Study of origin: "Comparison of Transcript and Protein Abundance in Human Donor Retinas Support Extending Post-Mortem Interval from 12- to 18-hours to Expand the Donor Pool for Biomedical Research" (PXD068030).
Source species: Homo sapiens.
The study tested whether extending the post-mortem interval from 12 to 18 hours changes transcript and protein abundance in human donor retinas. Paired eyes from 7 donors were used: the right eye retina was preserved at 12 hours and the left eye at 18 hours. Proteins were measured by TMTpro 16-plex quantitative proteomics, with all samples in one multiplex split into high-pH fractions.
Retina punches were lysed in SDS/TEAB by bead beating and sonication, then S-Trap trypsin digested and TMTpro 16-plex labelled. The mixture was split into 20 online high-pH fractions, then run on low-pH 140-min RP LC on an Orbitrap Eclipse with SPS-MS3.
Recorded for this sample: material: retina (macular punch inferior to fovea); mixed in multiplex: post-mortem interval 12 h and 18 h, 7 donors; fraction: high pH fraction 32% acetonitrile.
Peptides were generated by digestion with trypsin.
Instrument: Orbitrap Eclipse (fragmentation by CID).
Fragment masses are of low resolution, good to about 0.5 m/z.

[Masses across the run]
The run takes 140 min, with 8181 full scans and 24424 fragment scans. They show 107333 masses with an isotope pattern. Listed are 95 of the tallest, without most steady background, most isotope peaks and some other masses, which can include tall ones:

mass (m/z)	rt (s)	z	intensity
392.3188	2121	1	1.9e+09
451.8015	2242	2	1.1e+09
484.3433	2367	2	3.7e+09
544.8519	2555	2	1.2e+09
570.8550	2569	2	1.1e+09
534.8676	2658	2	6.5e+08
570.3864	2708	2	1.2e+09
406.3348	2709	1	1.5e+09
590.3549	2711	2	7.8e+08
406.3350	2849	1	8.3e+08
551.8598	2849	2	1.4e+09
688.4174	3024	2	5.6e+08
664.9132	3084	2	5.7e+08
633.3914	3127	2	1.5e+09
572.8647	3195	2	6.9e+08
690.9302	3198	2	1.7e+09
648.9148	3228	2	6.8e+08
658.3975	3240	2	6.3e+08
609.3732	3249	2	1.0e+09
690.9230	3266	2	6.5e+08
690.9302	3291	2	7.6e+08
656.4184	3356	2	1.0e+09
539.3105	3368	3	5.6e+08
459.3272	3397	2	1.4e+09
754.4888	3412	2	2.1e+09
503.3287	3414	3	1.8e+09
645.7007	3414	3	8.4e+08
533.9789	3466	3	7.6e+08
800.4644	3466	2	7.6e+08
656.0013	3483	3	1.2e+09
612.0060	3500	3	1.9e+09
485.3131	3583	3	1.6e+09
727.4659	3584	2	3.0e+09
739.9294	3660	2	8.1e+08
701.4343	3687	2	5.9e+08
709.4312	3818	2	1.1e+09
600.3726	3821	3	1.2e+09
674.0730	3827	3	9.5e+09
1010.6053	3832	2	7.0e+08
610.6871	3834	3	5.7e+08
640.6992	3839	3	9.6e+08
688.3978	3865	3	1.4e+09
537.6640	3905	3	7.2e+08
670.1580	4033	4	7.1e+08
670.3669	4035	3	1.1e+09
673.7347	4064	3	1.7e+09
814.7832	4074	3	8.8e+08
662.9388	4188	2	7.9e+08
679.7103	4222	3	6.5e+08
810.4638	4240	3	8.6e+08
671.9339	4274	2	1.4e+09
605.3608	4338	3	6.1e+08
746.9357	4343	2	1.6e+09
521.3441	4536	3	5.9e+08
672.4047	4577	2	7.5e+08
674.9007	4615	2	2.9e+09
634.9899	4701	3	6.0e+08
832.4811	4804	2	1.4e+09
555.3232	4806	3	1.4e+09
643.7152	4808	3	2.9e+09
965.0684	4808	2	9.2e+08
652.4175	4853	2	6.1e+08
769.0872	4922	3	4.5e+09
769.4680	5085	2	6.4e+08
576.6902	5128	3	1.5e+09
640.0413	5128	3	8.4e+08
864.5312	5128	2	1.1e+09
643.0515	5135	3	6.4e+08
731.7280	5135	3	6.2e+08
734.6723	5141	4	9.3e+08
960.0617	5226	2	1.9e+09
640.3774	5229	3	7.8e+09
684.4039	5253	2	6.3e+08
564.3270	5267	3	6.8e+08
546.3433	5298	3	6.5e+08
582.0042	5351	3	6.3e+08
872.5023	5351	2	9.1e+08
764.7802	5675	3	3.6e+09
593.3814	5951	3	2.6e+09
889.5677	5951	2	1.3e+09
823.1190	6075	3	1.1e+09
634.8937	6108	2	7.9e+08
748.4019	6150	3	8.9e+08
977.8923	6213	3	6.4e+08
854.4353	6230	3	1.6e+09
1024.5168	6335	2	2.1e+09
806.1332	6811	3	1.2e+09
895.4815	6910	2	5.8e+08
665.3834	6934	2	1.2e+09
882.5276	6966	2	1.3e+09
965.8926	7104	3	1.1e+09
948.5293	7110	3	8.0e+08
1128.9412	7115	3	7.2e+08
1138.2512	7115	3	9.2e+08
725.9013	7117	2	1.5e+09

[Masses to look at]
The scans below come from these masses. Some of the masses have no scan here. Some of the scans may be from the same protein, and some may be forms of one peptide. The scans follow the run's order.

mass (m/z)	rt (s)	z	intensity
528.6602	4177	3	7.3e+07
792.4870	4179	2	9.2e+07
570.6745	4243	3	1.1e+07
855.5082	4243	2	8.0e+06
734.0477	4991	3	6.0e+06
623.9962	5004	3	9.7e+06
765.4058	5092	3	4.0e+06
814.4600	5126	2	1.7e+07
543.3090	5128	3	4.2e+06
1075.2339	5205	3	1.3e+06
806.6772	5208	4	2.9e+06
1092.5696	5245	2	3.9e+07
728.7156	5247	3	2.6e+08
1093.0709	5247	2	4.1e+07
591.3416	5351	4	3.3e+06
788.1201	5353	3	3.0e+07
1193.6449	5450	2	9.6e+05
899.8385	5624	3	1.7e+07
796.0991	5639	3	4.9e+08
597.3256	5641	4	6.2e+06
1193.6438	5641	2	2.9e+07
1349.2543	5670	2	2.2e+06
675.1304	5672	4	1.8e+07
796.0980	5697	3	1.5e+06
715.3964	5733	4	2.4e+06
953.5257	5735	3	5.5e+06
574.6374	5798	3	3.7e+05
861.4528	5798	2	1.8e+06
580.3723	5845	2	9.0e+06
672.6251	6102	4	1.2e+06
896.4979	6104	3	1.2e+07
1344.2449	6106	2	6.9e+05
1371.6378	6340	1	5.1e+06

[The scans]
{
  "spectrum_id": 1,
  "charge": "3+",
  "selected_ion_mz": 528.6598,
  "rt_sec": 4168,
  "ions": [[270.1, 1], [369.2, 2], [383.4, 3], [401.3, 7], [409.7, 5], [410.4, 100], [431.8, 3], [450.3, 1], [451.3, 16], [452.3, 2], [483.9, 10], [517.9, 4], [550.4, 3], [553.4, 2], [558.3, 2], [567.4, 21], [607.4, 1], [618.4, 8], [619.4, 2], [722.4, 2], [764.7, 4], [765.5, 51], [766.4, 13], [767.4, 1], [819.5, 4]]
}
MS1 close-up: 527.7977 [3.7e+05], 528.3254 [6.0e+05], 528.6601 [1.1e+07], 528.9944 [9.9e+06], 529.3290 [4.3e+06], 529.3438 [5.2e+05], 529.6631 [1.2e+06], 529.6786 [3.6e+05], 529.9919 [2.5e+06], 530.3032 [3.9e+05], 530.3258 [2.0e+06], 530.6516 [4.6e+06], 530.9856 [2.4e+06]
Assignment: (+304.21)-SILFPN(+0.98)GVK(+304.21) (98%)
Peak labels: 410.4 y5^2+, 765.5 b4, 567.4 b8^2+, 451.3 y1, 766.4 b4 13C, 483.9 y6^2+, 618.4 b3, 401.3 y5-18^2+, 517.9 b7^2+, 819.5 y5, 550.4 y2, 431.8 b5^2+, 383.4 b4^2+, 452.3 y1 13C, 722.4 y4, 619.4 b3 13C, 607.4 y3

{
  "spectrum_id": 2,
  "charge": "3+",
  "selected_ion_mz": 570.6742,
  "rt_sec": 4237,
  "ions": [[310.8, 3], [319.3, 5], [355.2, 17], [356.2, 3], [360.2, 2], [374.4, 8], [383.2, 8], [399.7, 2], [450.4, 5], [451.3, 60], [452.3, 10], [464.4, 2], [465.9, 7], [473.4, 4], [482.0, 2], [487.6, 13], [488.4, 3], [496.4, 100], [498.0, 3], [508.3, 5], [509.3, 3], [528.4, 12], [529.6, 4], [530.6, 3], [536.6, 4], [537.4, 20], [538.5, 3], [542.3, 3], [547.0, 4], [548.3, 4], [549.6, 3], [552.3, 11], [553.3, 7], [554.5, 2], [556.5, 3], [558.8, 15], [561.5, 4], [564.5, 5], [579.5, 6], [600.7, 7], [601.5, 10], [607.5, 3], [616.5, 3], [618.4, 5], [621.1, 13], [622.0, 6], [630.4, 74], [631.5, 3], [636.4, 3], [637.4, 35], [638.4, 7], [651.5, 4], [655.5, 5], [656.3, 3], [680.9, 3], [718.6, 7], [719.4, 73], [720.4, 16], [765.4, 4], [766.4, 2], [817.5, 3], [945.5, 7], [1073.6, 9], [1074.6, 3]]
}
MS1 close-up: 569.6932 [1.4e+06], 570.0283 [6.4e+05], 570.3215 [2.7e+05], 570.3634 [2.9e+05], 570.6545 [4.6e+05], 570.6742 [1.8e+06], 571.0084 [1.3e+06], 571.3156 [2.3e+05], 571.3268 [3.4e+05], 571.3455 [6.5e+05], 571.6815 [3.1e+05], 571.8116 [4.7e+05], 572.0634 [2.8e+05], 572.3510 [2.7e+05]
Assignment: (+304.21)-LSLTPEQWK(+304.21) (99%)
Peak labels: 496.4 y5^2+, 630.4 b8^2+, 719.4 b4, 451.3 y1, 637.4 y2, 537.4 b7^2+, 720.4 b4 13C, 528.4 b7-18^2+, 452.3 y1 13C, 1073.6 b7, 945.5 b6, 638.4 y2 13C, 618.4 b3, 765.4 y3, 547.0 y6^2+, 360.2 b4^2+, 766.4 y3 13C

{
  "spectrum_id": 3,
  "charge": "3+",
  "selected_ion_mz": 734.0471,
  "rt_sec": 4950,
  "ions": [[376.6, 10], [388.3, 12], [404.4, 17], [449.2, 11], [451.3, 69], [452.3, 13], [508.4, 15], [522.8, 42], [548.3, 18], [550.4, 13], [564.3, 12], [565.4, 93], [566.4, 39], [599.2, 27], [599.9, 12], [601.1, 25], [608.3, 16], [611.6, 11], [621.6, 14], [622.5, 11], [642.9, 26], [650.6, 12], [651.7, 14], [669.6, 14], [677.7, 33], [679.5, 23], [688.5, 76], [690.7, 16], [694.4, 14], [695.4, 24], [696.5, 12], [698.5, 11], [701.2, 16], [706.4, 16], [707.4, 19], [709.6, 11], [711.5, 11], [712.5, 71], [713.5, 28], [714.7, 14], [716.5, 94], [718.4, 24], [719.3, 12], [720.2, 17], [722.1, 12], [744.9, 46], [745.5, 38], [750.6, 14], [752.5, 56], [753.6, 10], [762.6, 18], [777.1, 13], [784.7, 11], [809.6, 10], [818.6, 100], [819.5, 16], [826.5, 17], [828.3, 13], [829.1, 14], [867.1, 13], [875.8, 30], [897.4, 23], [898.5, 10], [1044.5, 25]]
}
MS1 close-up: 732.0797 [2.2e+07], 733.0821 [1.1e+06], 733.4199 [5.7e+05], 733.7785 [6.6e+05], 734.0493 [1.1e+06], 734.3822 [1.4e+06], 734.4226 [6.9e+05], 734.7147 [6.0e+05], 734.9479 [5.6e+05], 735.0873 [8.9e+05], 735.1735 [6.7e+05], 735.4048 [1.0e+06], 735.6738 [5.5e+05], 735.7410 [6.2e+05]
Assignment: (+304.21)-VTNMM(+15.99)FSEDLFNK(+304.21) (80%); else (+304.21)-VTNM(+15.99)MFSEDLFNK(+304.21) (20%)
The doubt is over which residue is modified.
Peak labels (best match): 818.6 b11^2+, 565.4 y2, 688.5 b9^2+, 712.5 y3, 451.3 y1, 744.9 b10^2+, 522.8 b6^2+, 713.5 y3 13C, 1044.5 b6, 695.4 y3-17, 897.4 b5, 548.3 y2-17, 404.4 b1, 694.4 y3-18, 452.3 y1 13C, 696.5 y3-17 13C, 898.5 b5 13C

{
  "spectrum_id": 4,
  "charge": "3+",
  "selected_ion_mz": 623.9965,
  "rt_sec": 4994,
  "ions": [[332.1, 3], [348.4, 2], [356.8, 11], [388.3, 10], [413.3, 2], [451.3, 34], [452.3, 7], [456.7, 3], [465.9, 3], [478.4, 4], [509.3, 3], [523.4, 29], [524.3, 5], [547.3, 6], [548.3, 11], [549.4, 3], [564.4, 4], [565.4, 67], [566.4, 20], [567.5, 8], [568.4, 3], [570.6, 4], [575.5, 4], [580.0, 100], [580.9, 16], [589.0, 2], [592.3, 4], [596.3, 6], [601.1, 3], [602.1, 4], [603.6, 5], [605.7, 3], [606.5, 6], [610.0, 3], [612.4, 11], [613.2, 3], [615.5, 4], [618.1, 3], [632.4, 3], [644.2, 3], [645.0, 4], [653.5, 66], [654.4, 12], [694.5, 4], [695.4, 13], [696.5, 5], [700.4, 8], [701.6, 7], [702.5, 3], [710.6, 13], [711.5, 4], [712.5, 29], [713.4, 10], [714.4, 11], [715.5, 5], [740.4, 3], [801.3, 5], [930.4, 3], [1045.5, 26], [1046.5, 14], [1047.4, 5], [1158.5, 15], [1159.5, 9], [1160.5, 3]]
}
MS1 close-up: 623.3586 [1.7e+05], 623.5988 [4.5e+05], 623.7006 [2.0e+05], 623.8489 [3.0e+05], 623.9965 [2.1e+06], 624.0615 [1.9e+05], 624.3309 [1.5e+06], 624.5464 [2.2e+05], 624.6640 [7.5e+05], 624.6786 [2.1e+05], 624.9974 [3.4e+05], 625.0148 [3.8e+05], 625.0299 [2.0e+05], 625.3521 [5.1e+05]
Assignment: (+304.21)-MMFSEDLFNK(+304.21) (99%)
Peak labels: 580.0 b7^2+, 565.4 y2, 653.5 b8^2+, 451.3 y1, 523.4 b6^2+, 712.5 y3, 1045.5 b6, 566.4 y2 13C, 1158.5 b7, 1046.5 b6 13C, 695.4 y3-17, 710.6 b9^2+, 714.4 b3, 356.8 y3^2+, 548.3 y2-17, 713.4 y3 13C, 1159.5 b7 13C, 452.3 y1 13C, 696.5 y3-17 13C, 715.5 b3 13C, 801.3 b4, 694.5 y3-18, 549.4 y2-17 13C, 930.4 b5, 413.3 y4^2+

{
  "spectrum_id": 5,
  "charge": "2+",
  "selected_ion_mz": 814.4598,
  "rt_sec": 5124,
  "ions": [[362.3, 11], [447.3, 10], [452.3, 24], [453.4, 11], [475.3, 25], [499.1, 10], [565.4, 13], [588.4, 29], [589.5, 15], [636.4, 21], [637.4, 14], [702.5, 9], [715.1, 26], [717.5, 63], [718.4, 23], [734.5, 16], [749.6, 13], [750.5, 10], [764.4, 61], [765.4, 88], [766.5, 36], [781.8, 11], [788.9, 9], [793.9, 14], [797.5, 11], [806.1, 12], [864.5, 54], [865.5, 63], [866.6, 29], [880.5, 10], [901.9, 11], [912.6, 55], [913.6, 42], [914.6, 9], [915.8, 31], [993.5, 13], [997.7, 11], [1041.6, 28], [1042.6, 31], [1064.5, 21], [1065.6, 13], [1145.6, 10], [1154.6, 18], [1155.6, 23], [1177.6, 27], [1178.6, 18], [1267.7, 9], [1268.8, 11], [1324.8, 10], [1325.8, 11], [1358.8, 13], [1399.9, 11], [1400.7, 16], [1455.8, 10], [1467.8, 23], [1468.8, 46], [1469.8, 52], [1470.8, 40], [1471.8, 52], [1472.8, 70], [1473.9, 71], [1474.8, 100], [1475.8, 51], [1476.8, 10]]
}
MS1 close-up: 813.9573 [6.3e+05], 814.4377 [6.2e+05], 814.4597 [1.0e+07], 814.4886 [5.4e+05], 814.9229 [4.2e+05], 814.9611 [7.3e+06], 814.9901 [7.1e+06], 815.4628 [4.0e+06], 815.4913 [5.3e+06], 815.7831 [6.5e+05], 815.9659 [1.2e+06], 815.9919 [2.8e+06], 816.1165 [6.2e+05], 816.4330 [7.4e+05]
Assignment: (+304.21)-FLALDLGGTNFR (90%)
Peak labels: 764.4 y7, 864.5 b5, 452.3 b1, 636.4 b3, 749.6 b4, 565.4 b2

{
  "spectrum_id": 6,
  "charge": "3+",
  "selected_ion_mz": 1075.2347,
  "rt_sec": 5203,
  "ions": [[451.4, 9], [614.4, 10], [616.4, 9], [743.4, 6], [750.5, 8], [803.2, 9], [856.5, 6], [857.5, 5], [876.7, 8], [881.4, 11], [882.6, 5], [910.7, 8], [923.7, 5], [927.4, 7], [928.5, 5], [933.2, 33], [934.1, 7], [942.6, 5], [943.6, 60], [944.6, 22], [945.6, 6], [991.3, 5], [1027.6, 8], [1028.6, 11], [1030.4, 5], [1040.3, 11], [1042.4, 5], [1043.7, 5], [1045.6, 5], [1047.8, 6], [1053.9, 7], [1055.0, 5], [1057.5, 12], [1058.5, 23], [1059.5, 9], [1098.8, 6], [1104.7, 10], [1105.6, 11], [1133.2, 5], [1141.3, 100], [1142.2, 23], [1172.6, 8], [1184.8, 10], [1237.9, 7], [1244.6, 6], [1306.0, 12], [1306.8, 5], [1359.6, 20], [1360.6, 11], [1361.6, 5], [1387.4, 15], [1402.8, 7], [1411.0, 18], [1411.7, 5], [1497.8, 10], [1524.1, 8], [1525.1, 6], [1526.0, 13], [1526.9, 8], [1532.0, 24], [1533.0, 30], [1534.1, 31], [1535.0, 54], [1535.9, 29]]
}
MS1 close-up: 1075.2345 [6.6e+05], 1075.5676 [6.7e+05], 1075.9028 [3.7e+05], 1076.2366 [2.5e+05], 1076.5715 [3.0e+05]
Assignment: (+304.21)-VTNMMFSEDLFNK(+304.21)N(+0.98)SLEYK(+304.21) (95%)
Peak labels: 1141.3 b14^2+, 943.6 y5, 933.2 y10^2+, 1058.5 y6, 944.6 y5 13C, 1359.6 b9, 1411.0 y18^2+, 1387.4 b18^2+, 1306.0 b17^2+, 1028.6 b6, 881.4 b5, 1360.6 b9 13C, 1184.8 b15^2+, 614.4 y2, 803.2 y8^2+, 451.4 y1, 1059.5 y6 13C, 1172.6 y14^2+, 750.5 b4, 876.7 y9^2+, 1237.9 y15^2+, 1098.8 y13^2+, 1244.6 b8, 856.5 y4, 743.4 y3, 882.6 b5 13C

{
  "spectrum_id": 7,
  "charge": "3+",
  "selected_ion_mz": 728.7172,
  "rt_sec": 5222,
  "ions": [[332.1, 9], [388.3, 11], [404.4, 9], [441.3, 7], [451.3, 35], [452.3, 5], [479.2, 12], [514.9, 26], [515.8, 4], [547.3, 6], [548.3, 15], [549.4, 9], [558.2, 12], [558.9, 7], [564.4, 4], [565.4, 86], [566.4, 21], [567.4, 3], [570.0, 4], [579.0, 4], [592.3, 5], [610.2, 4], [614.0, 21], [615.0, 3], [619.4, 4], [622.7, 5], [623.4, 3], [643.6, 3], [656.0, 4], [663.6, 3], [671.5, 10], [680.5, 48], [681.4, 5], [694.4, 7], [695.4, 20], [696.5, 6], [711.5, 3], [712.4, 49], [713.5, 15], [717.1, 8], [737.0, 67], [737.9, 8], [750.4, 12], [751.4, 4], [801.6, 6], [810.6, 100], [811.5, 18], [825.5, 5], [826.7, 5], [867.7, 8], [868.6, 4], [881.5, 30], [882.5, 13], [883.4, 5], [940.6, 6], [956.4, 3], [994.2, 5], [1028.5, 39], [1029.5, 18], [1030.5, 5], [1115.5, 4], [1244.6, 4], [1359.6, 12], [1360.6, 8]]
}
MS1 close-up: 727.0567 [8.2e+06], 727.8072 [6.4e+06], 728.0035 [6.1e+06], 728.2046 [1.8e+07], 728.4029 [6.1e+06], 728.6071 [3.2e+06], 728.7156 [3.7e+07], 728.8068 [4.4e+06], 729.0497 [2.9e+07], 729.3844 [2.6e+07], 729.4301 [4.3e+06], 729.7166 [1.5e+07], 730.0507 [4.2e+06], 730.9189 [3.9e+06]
Relative to scan 4, the neutral mass is about 314.16 Da heavier. Recurring here: that scan's y1, y2 and y3. Shifted by that mass, divided by the ion's charge: scan 4's b3 to 1028.5 (b6 here), b4 to 1115.5 (b7 here), b5 to 1244.6 (b8 here), b6 to 1359.6 (b9 here), b6^2+ to 680.5 (b9^2+ here).
Assignment: (+304.21)-VTNMMFSEDLFNK(+304.21) (99%)
Peak labels: 810.6 b11^2+, 565.4 y2, 737.0 b10^2+, 712.4 y3, 680.5 b9^2+, 1028.5 b6, 451.3 y1, 881.5 b5, 514.9 b6^2+, 566.4 y2 13C, 614.0 b8-18^2+, 695.4 y3-17, 1029.5 b6 13C, 548.3 y2-17, 713.5 y3 13C, 882.5 b5 13C, 558.2 b7^2+, 750.4 b4, 1359.6 b9, 671.5 b9-18^2+, 404.4 b1, 867.7 b12^2+, 1360.6 b9 13C, 694.4 y3-18, 696.5 y3-17 13C, 547.3 y2-18, 940.6 y5, 452.3 y1 13C, 825.5 y4, 751.4 b4 13C, 1115.5 b7, 579.0 y7^2+, 1244.6 b8, 619.4 b3

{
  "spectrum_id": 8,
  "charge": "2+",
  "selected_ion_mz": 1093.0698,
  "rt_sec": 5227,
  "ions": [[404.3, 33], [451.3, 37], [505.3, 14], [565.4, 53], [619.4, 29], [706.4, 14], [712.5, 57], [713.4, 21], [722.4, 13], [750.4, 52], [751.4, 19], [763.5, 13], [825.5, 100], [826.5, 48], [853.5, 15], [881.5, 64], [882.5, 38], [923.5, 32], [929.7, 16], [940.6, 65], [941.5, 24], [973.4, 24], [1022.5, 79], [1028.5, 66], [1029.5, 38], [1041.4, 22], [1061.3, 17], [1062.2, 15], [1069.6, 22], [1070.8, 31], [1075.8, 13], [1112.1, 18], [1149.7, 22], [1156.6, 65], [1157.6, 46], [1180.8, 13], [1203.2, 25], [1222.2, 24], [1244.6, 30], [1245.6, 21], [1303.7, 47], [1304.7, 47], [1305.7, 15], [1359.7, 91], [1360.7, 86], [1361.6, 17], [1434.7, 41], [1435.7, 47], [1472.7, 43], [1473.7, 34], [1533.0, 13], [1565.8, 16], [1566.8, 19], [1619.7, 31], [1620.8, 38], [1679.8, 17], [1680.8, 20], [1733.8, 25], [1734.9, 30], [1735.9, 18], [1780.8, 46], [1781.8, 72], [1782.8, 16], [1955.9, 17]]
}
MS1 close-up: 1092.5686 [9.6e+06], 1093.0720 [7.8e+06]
Assignment: (+304.21)-VTNMMFSEDLFNK(+304.21) selected as M+1 (99%)
Peak labels: 825.5 y4, 1359.7 b9, 1360.7 b9 13C, 1028.5 b6, 940.6 y5, 1156.6 y7, 881.5 b5, 712.5 y3, 565.4 y2, 750.4 b4, 826.5 y4 13C, 1304.7 y8 13C, 1303.7 y8, 1157.6 y7 13C, 1780.8 y12, 1472.7 b10, 1434.7 y9, 1620.8 b11 13C, 882.5 b5 13C, 1029.5 b6 13C, 451.3 y1, 1473.7 b10 13C, 404.3 b1, 923.5 y5-17, 1619.7 b11, 1734.9 b12 13C, 1244.6 b8, 619.4 b3, 1733.8 b12, 941.5 y5 13C, 1069.6 y6, 713.4 y3 13C, 1245.6 b8 13C, 1680.8 y11 13C, 751.4 b4 13C, 1566.8 y10 13C, 1679.8 y11, 1565.8 y10, 853.5 a5, 505.3 b2, 722.4 a4

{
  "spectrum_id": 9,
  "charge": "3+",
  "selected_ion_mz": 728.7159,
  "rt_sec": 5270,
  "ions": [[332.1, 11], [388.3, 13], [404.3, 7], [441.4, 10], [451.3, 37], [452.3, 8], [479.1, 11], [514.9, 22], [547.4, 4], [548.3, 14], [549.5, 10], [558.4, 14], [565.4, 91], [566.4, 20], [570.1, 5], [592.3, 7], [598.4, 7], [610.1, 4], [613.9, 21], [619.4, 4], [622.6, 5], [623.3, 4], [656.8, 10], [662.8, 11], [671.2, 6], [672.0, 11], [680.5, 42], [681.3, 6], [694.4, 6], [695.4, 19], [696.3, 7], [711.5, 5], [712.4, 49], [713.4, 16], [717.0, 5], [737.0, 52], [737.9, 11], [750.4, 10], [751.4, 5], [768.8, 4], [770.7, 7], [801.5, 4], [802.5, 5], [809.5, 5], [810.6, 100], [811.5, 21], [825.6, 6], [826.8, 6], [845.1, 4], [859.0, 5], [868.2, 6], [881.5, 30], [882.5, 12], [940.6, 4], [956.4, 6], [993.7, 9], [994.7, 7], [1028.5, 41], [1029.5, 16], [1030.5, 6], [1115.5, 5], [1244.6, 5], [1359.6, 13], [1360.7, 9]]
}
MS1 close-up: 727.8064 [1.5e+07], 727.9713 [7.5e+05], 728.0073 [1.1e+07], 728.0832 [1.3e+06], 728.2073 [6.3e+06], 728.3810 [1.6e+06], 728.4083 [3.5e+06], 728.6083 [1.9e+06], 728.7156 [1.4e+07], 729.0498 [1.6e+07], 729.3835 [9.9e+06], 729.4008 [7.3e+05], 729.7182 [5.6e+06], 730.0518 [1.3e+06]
The same precursor as scan 7. Recurring here: scan 7's b9^2+, b10^2+, b11^2+, y1, y2, y3, y4 and y5.
Assignment: (+304.21)-VTNMMFSEDLFNK(+304.21) (99%)
Peak labels: 810.6 b11^2+, 565.4 y2, 737.0 b10^2+, 712.4 y3, 680.5 b9^2+, 1028.5 b6, 451.3 y1, 881.5 b5, 514.9 b6^2+, 613.9 b8-18^2+, 566.4 y2 13C, 695.4 y3-17, 1029.5 b6 13C, 713.4 y3 13C, 558.4 b7^2+, 548.3 y2-17, 1359.6 b9, 882.5 b5 13C, 441.4 b5^2+, 750.4 b4, 1360.7 b9 13C, 452.3 y1 13C, 404.3 b1, 696.3 y3-17 13C, 694.4 y3-18, 825.6 y4, 751.4 b4 13C, 1115.5 b7, 1244.6 b8, 801.5 b11-18^2+, 619.4 b3, 547.4 y2-18, 940.6 y5

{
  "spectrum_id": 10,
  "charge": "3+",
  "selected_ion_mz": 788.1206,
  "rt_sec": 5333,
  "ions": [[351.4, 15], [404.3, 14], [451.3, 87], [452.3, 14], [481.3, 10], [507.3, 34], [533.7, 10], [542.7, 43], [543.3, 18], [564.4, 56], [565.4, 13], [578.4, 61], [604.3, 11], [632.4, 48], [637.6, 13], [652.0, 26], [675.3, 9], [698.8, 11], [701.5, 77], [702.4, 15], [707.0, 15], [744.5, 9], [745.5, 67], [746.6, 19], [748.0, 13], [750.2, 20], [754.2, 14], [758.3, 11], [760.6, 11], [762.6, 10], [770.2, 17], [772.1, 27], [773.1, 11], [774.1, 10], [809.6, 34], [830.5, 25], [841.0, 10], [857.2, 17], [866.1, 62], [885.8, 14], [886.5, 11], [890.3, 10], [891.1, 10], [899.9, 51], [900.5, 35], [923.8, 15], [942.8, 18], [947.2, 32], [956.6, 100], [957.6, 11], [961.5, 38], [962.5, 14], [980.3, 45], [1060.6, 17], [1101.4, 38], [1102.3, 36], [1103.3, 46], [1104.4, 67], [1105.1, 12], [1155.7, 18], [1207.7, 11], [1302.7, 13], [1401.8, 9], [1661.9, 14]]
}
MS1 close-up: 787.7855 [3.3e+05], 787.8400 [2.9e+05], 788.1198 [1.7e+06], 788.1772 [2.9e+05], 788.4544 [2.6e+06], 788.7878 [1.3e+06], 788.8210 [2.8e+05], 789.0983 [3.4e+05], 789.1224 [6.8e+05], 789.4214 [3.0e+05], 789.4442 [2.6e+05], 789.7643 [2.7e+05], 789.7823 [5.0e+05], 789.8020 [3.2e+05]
Assignment: (+304.21)-VIDLPGGGAAFVMEHLK(+304.21) (99%)
Peak labels: 956.6 b7 or b16^2+, 451.3 y1, 701.5 y3, 745.5 b4, 866.1 y14^2+, 578.4 b10^2+, 564.4 y2, 899.9 b15^2+, 632.4 b3, 980.3 y16^2+, 542.7 b9^2+, 961.5 y5, 507.3 b8^2+, 809.6 y13^2+, 652.0 b11^2+, 830.5 y4, 746.6 b4 13C, 1155.7 b10, 857.2 y14-18^2+, 1060.6 y6, 923.8 y15^2+, 351.4 y3^2+, 702.4 y3 13C, 962.5 y5 13C, 452.3 y1 13C, 404.3 b1, 1661.9 b14, 565.4 y2 13C, 1302.7 b11, 1207.7 y7, 604.3 y7^2+ or a3, 481.3 y5^2+, 1401.8 b12, 675.3 y9^2+

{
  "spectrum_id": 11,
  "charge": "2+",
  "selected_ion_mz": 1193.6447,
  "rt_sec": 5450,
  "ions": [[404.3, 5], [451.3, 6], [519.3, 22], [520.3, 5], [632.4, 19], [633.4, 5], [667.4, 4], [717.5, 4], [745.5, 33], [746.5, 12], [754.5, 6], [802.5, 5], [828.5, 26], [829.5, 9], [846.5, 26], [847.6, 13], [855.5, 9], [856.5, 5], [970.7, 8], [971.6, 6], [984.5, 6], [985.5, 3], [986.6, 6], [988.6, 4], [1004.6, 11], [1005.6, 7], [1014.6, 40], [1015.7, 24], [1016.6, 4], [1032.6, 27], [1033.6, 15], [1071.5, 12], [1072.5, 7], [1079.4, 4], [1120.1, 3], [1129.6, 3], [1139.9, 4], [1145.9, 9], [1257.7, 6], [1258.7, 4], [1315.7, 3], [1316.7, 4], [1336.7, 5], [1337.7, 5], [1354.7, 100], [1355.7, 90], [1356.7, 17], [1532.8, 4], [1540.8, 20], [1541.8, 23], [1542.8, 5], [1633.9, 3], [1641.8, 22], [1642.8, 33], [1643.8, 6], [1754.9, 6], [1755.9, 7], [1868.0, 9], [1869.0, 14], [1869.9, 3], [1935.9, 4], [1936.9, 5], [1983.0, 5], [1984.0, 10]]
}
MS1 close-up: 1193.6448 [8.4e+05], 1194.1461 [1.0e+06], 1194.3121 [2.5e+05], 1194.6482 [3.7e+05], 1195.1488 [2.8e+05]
Assignment: (+304.21)-VDLITWPWSETSSEK(+304.21) (99%)
Peak labels: 1354.7 y9, 1355.7 y9 13C, 1014.6 b6-18, 745.5 b4, 1032.6 b6, 828.5 b5-18, 846.5 b5, 1015.7 b6-18 13C, 1541.8 y10 13C, 519.3 b2, 1641.8 y11, 1540.8 y10, 632.4 b3, 1033.6 b6 13C, 847.6 b5 13C, 1071.5 y7, 746.5 b4 13C, 1004.6 a6, 829.5 b5-18 13C, 855.5 y5, 1868.0 y13, 1755.9 y12 13C, 1072.5 y7 13C, 754.5 y4, 451.3 y1, 1257.7 y8, 984.5 y6, 1754.9 y12, 1336.7 y9-18, 520.3 b2 13C, 633.4 b3 13C, 1936.9 b14 13C, 1983.0 y14, 404.3 b1, 856.5 y5 13C, 667.4 y3, 1258.7 y8 13C, 717.5 a4, 1935.9 b14, 1315.7 b8, 985.5 y6 13C, 1129.6 b7

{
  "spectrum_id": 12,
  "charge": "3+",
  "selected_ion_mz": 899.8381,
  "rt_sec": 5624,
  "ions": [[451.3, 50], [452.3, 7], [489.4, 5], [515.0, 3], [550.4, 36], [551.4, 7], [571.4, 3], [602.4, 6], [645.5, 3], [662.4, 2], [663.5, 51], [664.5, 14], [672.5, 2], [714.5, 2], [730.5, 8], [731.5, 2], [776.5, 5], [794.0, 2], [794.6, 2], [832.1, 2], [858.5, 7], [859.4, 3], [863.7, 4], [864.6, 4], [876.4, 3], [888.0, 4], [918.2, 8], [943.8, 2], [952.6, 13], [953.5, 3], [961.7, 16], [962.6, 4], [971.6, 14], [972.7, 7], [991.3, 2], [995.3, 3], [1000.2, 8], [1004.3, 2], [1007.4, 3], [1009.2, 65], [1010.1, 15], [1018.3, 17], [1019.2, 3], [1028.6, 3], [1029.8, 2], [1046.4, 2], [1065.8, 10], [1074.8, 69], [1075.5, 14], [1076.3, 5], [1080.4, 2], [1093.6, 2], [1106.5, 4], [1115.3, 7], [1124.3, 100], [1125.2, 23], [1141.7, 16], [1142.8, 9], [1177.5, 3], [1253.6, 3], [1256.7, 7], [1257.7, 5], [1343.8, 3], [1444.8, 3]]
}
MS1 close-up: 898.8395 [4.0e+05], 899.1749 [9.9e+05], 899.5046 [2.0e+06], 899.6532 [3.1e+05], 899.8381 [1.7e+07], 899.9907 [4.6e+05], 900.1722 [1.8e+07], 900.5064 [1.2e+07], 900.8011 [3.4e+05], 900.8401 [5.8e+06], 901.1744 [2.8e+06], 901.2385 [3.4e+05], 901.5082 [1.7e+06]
Assignment: (+304.21)-AILQQLGLN(+0.98)STC(+57.02)DDSILVK(+304.21) (95%)
Peak labels: 1124.3 b18^2+, 1074.8 b17^2+, 1009.2 b16-18^2+, 663.5 y3, 451.3 y1, 550.4 y2, 1018.3 b16^2+, 1141.7 b8, 961.7 b15^2+, 664.5 y3 13C, 971.6 b6, 952.6 b15-18^2+, 1065.8 b17-18^2+, 1142.8 b8 13C, 730.5 b4, 918.2 b14^2+, 452.3 y1 13C, 1256.7 b9, 972.7 b6 13C, 551.4 y2 13C, 858.5 b5, 602.4 b3, 776.5 y4, 489.4 b2, 1257.7 b9 13C, 1253.6 y8, 859.4 b5 13C, 1028.6 b7, 1444.8 b11, 645.5 y3-18, 1343.8 b10, 672.5 b10^2+, 794.0 b12-18^2+, 731.5 b4 13C, 1029.8 b7 13C, 1093.6 y7

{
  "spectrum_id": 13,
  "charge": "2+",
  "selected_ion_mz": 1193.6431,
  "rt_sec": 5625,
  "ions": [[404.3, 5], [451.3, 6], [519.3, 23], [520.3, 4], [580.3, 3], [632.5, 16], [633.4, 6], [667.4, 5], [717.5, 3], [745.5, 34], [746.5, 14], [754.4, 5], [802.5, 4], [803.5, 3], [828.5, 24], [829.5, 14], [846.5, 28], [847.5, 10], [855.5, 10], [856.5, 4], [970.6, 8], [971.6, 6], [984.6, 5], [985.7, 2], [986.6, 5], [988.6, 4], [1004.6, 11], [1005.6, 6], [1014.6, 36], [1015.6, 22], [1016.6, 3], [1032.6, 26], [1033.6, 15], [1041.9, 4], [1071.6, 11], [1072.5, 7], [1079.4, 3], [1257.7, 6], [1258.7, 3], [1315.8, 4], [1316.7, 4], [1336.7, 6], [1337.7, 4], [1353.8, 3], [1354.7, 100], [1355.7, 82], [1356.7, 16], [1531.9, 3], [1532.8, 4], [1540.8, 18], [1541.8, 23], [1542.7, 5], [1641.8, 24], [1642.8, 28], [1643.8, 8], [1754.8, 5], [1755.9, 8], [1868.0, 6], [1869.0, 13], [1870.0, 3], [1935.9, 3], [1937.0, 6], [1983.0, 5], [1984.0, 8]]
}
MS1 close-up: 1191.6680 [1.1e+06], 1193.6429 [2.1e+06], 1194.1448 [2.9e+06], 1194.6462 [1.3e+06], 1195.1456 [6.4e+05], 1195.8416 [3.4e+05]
The same precursor as scan 11, but 3 min later. Shared peaks include that scan's y7, y8, y9, y10, y11, y12, y13 and y14.
Assignment: (+304.21)-VDLITWPWSETSSEK(+304.21) (99%)
Peak labels: 1354.7 y9, 1355.7 y9 13C, 1014.6 b6-18, 745.5 b4, 1642.8 y11 13C, 846.5 b5, 1032.6 b6, 828.5 b5-18, 1641.8 y11, 519.3 b2, 1015.6 b6-18 13C, 1540.8 y10, 632.5 b3, 1033.6 b6 13C, 829.5 b5-18 13C, 746.5 b4 13C, 1004.6 a6, 1071.6 y7, 847.5 b5 13C, 855.5 y5, 1072.5 y7 13C, 1868.0 y13, 633.4 b3 13C, 1336.7 y9-18, 1257.7 y8, 451.3 y1, 984.6 y6, 754.4 y4, 667.4 y3, 1983.0 y14, 404.3 b1, 1754.8 y12, 520.3 b2 13C, 856.5 y5 13C, 1315.8 b8, 1935.9 b14, 717.5 a4, 580.3 y2, 1258.7 y8 13C, 1531.9 b10, 985.7 y6 13C

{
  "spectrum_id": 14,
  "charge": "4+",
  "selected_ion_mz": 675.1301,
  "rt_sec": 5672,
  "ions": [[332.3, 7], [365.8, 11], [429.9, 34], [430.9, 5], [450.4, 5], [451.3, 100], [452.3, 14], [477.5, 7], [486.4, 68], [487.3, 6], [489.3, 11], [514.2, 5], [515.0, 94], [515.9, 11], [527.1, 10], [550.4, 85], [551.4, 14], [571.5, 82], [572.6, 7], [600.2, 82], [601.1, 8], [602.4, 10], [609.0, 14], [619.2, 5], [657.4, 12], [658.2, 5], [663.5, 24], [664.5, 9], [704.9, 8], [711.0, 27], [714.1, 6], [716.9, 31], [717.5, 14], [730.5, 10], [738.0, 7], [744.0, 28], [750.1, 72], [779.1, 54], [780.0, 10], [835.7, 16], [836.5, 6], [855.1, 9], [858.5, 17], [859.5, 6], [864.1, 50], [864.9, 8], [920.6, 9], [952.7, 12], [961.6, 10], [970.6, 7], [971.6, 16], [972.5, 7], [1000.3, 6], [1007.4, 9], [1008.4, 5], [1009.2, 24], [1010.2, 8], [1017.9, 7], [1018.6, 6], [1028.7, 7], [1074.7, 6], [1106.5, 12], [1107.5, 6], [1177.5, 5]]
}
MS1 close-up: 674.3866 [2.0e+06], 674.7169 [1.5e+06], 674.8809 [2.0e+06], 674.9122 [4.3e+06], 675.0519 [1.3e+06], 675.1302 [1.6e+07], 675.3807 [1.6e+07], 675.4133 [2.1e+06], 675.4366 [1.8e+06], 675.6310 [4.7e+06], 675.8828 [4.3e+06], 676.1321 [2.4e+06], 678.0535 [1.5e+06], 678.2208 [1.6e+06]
Same neutral mass as scan 12, at another charge. The peaks in common include that scan's b4, b5, b6, b7, b17^2+, y1, y2 and y3.
Assignment: (+304.21)-AILQQLGLN(+0.98)STC(+57.02)DDSILVK(+304.21) (85%); else something else (15%)
Peak labels: 451.3 y1, 515.0 b7^2+, 550.4 y2, 571.5 b8^2+, 486.4 b6^2+, 779.1 y11^2+, 864.1 y13^2+, 429.9 b5^2+, 663.5 y3, 1009.2 b16-18^2+, 858.5 b5, 835.7 y12^2+, 971.6 b6, 452.3 y1 13C, 551.4 y2 13C, 952.7 b15-18^2+, 489.3 b2, 365.8 b4^2+, 602.4 b3, 730.5 b4, 961.6 b15^2+ or y6-17, 855.1 y13-18^2+, 664.5 y3 13C, 920.6 y14^2+, 1028.7 b7, 332.3 y3^2+, 972.5 b6 13C, 1074.7 b17^2+, 859.5 b5 13C, 714.1 b11-18^2+

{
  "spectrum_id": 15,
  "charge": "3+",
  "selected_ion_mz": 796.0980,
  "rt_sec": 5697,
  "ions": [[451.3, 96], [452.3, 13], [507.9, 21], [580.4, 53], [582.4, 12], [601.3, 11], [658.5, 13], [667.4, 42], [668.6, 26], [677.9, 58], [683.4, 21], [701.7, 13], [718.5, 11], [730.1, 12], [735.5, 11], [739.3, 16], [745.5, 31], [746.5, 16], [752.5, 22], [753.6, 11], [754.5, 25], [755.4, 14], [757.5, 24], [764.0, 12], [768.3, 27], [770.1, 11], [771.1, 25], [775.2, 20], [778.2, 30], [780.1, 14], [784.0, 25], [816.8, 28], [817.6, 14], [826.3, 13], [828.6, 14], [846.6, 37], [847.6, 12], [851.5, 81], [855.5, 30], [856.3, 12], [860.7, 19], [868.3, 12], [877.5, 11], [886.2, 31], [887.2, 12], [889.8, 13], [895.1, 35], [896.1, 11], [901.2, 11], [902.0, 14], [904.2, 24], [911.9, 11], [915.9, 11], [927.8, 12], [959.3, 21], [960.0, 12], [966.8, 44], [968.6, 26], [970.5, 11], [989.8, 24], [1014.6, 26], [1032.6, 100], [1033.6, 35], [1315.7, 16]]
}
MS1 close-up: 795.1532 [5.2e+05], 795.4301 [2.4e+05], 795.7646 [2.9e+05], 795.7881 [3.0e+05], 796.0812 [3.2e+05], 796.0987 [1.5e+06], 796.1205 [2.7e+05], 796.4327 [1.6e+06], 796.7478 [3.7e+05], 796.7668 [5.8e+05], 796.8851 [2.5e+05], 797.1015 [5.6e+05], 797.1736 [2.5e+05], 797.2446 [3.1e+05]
The same neutral mass as scan 13, in a different charge state. Shared peaks include that scan's b5, b6, b8, y1, y2, y3, y4 and y5.
Assignment: (+304.21)-VDLITWPWSETSSEK(+304.21) (99%)
Peak labels: 1032.6 b6, 451.3 y1, 851.5 b12-18^2+, 677.9 y9^2+, 580.4 y2, 667.4 y3, 846.6 b5, 895.1 b13-18^2+, 1033.6 b6 13C, 745.5 b4, 855.5 y5, 1014.6 b6-18, 968.6 b14^2+, 771.1 y10^2+, 754.5 y4, 757.5 b10-18^2+, 904.2 b13^2+, 860.7 b12^2+, 746.5 b4 13C, 1315.7 b8, 828.6 b5-18, 755.4 y4 13C, 658.5 b8^2+, 452.3 y1 13C, 856.3 y5 13C, 847.6 b5 13C

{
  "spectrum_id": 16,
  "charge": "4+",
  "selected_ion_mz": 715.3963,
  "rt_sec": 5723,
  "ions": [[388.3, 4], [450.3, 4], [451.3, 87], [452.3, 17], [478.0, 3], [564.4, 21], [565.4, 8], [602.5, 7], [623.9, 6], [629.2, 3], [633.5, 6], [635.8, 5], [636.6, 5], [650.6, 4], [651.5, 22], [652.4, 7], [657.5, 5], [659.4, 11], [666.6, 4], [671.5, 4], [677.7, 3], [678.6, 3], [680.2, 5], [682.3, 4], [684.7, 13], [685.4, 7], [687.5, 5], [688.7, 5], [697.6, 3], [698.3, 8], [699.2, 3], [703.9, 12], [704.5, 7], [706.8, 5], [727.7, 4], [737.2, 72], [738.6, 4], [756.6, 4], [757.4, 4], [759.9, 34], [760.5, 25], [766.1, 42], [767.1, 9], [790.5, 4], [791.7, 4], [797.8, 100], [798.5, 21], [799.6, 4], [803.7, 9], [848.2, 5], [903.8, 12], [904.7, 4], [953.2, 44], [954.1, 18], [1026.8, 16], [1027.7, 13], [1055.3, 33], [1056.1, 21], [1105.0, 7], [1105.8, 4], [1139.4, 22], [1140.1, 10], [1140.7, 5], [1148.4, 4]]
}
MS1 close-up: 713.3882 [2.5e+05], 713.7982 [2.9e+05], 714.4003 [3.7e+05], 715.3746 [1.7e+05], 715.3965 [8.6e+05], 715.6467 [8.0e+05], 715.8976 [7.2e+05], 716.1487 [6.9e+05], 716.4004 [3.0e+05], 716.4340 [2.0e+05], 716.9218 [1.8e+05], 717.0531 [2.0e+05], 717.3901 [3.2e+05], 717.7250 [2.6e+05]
Assignment: (+304.21)-LGLSDMNLYDHELVFGVSLK(+304.21) (99%)
Peak labels: 451.3 y1, 953.2 b14^2+, 1055.3 b16^2+, 651.5 y3, 564.4 y2, 452.3 y1 13C, 1026.8 b15^2+ or y15-17^2+, 903.8 b13^2+ or y13-18^2+, 565.4 y2 13C, 652.4 y3 13C, 633.5 y3-18, 657.5 b4-18

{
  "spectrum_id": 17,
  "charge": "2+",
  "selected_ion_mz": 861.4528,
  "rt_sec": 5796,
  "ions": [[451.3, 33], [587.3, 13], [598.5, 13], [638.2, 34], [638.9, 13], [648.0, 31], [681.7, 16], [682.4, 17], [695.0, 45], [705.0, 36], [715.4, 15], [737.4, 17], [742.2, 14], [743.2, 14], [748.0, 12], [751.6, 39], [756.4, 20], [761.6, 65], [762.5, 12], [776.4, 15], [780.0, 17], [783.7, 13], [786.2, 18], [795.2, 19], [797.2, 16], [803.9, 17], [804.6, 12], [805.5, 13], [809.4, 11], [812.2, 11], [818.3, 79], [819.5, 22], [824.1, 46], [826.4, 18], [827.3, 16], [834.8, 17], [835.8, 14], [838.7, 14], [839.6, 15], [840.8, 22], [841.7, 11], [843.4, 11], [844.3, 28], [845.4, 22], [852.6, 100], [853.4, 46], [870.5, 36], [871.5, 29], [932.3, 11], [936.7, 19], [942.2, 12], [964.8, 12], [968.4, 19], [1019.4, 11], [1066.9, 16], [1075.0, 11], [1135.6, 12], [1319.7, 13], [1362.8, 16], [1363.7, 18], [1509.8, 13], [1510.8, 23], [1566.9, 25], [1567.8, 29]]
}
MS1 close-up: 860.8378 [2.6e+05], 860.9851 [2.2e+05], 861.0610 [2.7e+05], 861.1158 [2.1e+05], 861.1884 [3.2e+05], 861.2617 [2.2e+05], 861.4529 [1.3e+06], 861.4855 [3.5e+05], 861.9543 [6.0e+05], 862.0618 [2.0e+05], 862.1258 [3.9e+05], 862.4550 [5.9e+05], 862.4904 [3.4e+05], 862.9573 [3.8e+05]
Assignment: (+304.21)-VFWDPSVNLFGH (99%)
Peak labels: 870.5 y8, 1567.8 b11 13C, 1566.9 b11, 756.4 y7-17, 968.4 y9-17, 737.4 b3, 1362.8 b9, 1509.8 b10, 587.3 y5, 1135.6 b7

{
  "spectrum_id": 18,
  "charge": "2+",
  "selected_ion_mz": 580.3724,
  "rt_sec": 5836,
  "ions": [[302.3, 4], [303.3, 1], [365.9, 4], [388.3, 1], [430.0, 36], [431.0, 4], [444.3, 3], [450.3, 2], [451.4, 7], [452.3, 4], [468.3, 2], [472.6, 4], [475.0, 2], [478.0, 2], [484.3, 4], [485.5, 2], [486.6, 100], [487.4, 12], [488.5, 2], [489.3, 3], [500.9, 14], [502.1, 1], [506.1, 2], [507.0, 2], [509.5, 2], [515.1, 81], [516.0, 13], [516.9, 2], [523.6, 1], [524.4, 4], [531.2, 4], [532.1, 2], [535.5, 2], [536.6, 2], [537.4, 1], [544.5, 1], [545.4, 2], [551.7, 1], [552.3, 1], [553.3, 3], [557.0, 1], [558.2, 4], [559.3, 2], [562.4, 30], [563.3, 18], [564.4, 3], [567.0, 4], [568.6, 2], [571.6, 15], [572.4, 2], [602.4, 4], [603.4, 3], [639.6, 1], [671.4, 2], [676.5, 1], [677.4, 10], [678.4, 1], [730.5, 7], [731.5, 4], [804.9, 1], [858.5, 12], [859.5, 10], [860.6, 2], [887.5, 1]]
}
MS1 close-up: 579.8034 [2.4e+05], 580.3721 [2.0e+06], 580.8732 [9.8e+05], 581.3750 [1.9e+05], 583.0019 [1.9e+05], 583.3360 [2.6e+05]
Assignment: (+304.21)-AILQQLGL (45%); else something else (55%)
Peak labels: 571.6 parent-18^2+, 858.5 b5, 730.5 b4, 302.3 y3, 602.4 b3, 489.3 b2

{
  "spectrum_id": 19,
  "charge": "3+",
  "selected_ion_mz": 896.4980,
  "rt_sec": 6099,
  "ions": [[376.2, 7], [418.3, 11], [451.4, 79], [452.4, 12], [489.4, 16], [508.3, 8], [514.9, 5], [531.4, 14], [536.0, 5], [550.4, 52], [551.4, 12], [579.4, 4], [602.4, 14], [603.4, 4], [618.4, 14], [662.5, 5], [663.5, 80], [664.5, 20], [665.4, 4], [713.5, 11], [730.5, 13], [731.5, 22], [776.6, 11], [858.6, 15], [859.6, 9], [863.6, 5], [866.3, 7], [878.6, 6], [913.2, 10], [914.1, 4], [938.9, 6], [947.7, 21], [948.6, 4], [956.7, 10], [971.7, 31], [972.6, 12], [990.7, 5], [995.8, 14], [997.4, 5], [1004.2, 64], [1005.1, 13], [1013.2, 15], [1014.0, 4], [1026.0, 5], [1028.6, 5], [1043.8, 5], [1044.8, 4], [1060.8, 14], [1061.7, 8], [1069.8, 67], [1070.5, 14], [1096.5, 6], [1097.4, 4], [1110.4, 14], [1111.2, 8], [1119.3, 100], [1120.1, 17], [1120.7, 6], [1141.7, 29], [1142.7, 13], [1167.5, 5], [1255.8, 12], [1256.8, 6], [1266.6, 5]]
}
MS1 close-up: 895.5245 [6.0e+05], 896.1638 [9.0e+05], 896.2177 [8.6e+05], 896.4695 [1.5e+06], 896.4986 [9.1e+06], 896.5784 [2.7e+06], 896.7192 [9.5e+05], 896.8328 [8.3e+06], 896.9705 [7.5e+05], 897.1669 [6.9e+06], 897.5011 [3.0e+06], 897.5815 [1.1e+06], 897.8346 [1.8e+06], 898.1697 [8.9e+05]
Relative to scan 14, this peptide measures about 10.02 Da lighter. Shared peaks include that scan's b3, b4, b5, b6, b7, y1, y2 and y3. Moved by the same mass, divided by the ion's charge: scan 14's b17^2+ to 1069.8.
Assignment: (+304.21)-AILQQLGLNSTC(+47.98)DDSILVK(+304.21) (85%); else something else (15%)
Peak labels: 1119.3 b18^2+, 663.5 y3, 451.4 y1, 1069.8 b17^2+, 1004.2 b16-18^2+, 550.4 y2, 971.7 b6, 1141.7 b8, 947.7 b15-18^2+, 664.5 y3 13C, 489.4 b2, 858.6 b5, 1013.2 b16^2+, 1060.8 b17-18^2+, 602.4 b3, 730.5 b4, 1142.7 b8 13C, 551.4 y2 13C, 452.4 y1 13C, 972.6 b6 13C, 1255.8 b9, 776.6 y4, 713.5 b4-17 or b11-18^2+, 956.7 b15^2+, 913.2 b14^2+, 859.6 b5 13C, 376.2 b1, 1256.8 b9 13C, 1028.6 b7, 1043.8 y16^2+, 863.6 y5, 603.4 b3 13C

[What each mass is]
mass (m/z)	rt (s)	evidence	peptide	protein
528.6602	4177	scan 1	(+304.21)-SILFPN(+0.98)GVK(+304.21)	IMPG2
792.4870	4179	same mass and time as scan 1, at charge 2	(+304.21)-SILFPN(+0.98)GVK(+304.21)	IMPG2
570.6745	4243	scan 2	(+304.21)-LSLTPEQWK(+304.21)	Immunoglobulin lambda-1 light chain (P0DOX8) (or a close relative)
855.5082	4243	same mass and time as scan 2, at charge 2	(+304.21)-LSLTPEQWK(+304.21)	Immunoglobulin lambda-1 light chain (P0DOX8) (or a close relative)
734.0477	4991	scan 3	(+304.21)-VTNMM(+15.99)FSEDLFNK(+304.21) (site uncertain)	IMPG2
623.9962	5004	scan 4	(+304.21)-MMFSEDLFNK(+304.21)	IMPG2
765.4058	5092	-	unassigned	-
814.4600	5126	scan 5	(+304.21)-FLALDLGGTNFR	HK1 (or a close relative)
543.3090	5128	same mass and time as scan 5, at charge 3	(+304.21)-FLALDLGGTNFR	HK1 (or a close relative)
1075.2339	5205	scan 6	(+304.21)-VTNMMFSEDLFNK(+304.21)N(+0.98)SLEYK(+304.21)	IMPG2
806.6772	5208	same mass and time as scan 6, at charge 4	(+304.21)-VTNMMFSEDLFNK(+304.21)N(+0.98)SLEYK(+304.21)	IMPG2
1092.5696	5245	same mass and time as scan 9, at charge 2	(+304.21)-VTNMMFSEDLFNK(+304.21)	IMPG2
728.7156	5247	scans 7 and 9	(+304.21)-VTNMMFSEDLFNK(+304.21)	IMPG2
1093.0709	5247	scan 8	(+304.21)-VTNMMFSEDLFNK(+304.21) selected as M+1	IMPG2
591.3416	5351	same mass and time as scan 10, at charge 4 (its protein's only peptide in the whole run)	(+304.21)-VIDLPGGGAAFVMEHLK(+304.21)	FN3K (rests on one peptide)
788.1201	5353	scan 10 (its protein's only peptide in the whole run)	(+304.21)-VIDLPGGGAAFVMEHLK(+304.21)	FN3K (rests on one peptide)
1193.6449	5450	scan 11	(+304.21)-VDLITWPWSETSSEK(+304.21)	IMPG2
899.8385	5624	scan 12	(+304.21)-AILQQLGLN(+0.98)STC(+57.02)DDSILVK(+304.21)	HK1
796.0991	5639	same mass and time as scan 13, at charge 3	(+304.21)-VDLITWPWSETSSEK(+304.21)	IMPG2
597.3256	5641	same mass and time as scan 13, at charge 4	(+304.21)-VDLITWPWSETSSEK(+304.21)	IMPG2
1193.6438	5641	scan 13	(+304.21)-VDLITWPWSETSSEK(+304.21)	IMPG2
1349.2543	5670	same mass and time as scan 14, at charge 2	(+304.21)-AILQQLGLN(+0.98)STC(+57.02)DDSILVK(+304.21)	HK1
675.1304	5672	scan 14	(+304.21)-AILQQLGLN(+0.98)STC(+57.02)DDSILVK(+304.21)	HK1
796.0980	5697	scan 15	(+304.21)-VDLITWPWSETSSEK(+304.21)	IMPG2
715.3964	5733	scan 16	(+304.21)-LGLSDMNLYDHELVFGVSLK(+304.21)	BLMH
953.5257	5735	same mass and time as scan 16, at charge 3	(+304.21)-LGLSDMNLYDHELVFGVSLK(+304.21)	BLMH
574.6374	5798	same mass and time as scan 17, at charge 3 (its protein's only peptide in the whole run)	(+304.21)-VFWDPSVNLFGH	KDM1A (rests on one peptide)
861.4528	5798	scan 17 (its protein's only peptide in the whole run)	(+304.21)-VFWDPSVNLFGH	KDM1A (rests on one peptide)
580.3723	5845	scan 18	(+304.21)-AILQQLGL (only a guess)	HK1, if the peptide is right
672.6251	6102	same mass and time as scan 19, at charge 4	(+304.21)-AILQQLGLNSTC(+47.98)DDSILVK(+304.21)	HK1
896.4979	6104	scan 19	(+304.21)-AILQQLGLNSTC(+47.98)DDSILVK(+304.21)	HK1
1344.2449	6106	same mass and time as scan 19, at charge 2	(+304.21)-AILQQLGLNSTC(+47.98)DDSILVK(+304.21)	HK1
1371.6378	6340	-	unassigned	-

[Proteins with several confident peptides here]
- Scans 1, 3, 4, 6, 7, 8, 9, 11, 13 and 15: 5 peptides of Interphotoreceptor matrix proteoglycan 2 (IMPG2, Q9BZV3). These scans cover residues 82-90, 609-623 and 907-925 of its 1241 residues.
- Scans 5, 12, 14 and 19: 2 peptides of Hexokinase-1 (HK1, P19367). These scans cover residues 528-539 and 802-820 of its 917 residues. 1 of the peptides could also come from a close relative. Scan 18 may belong here too.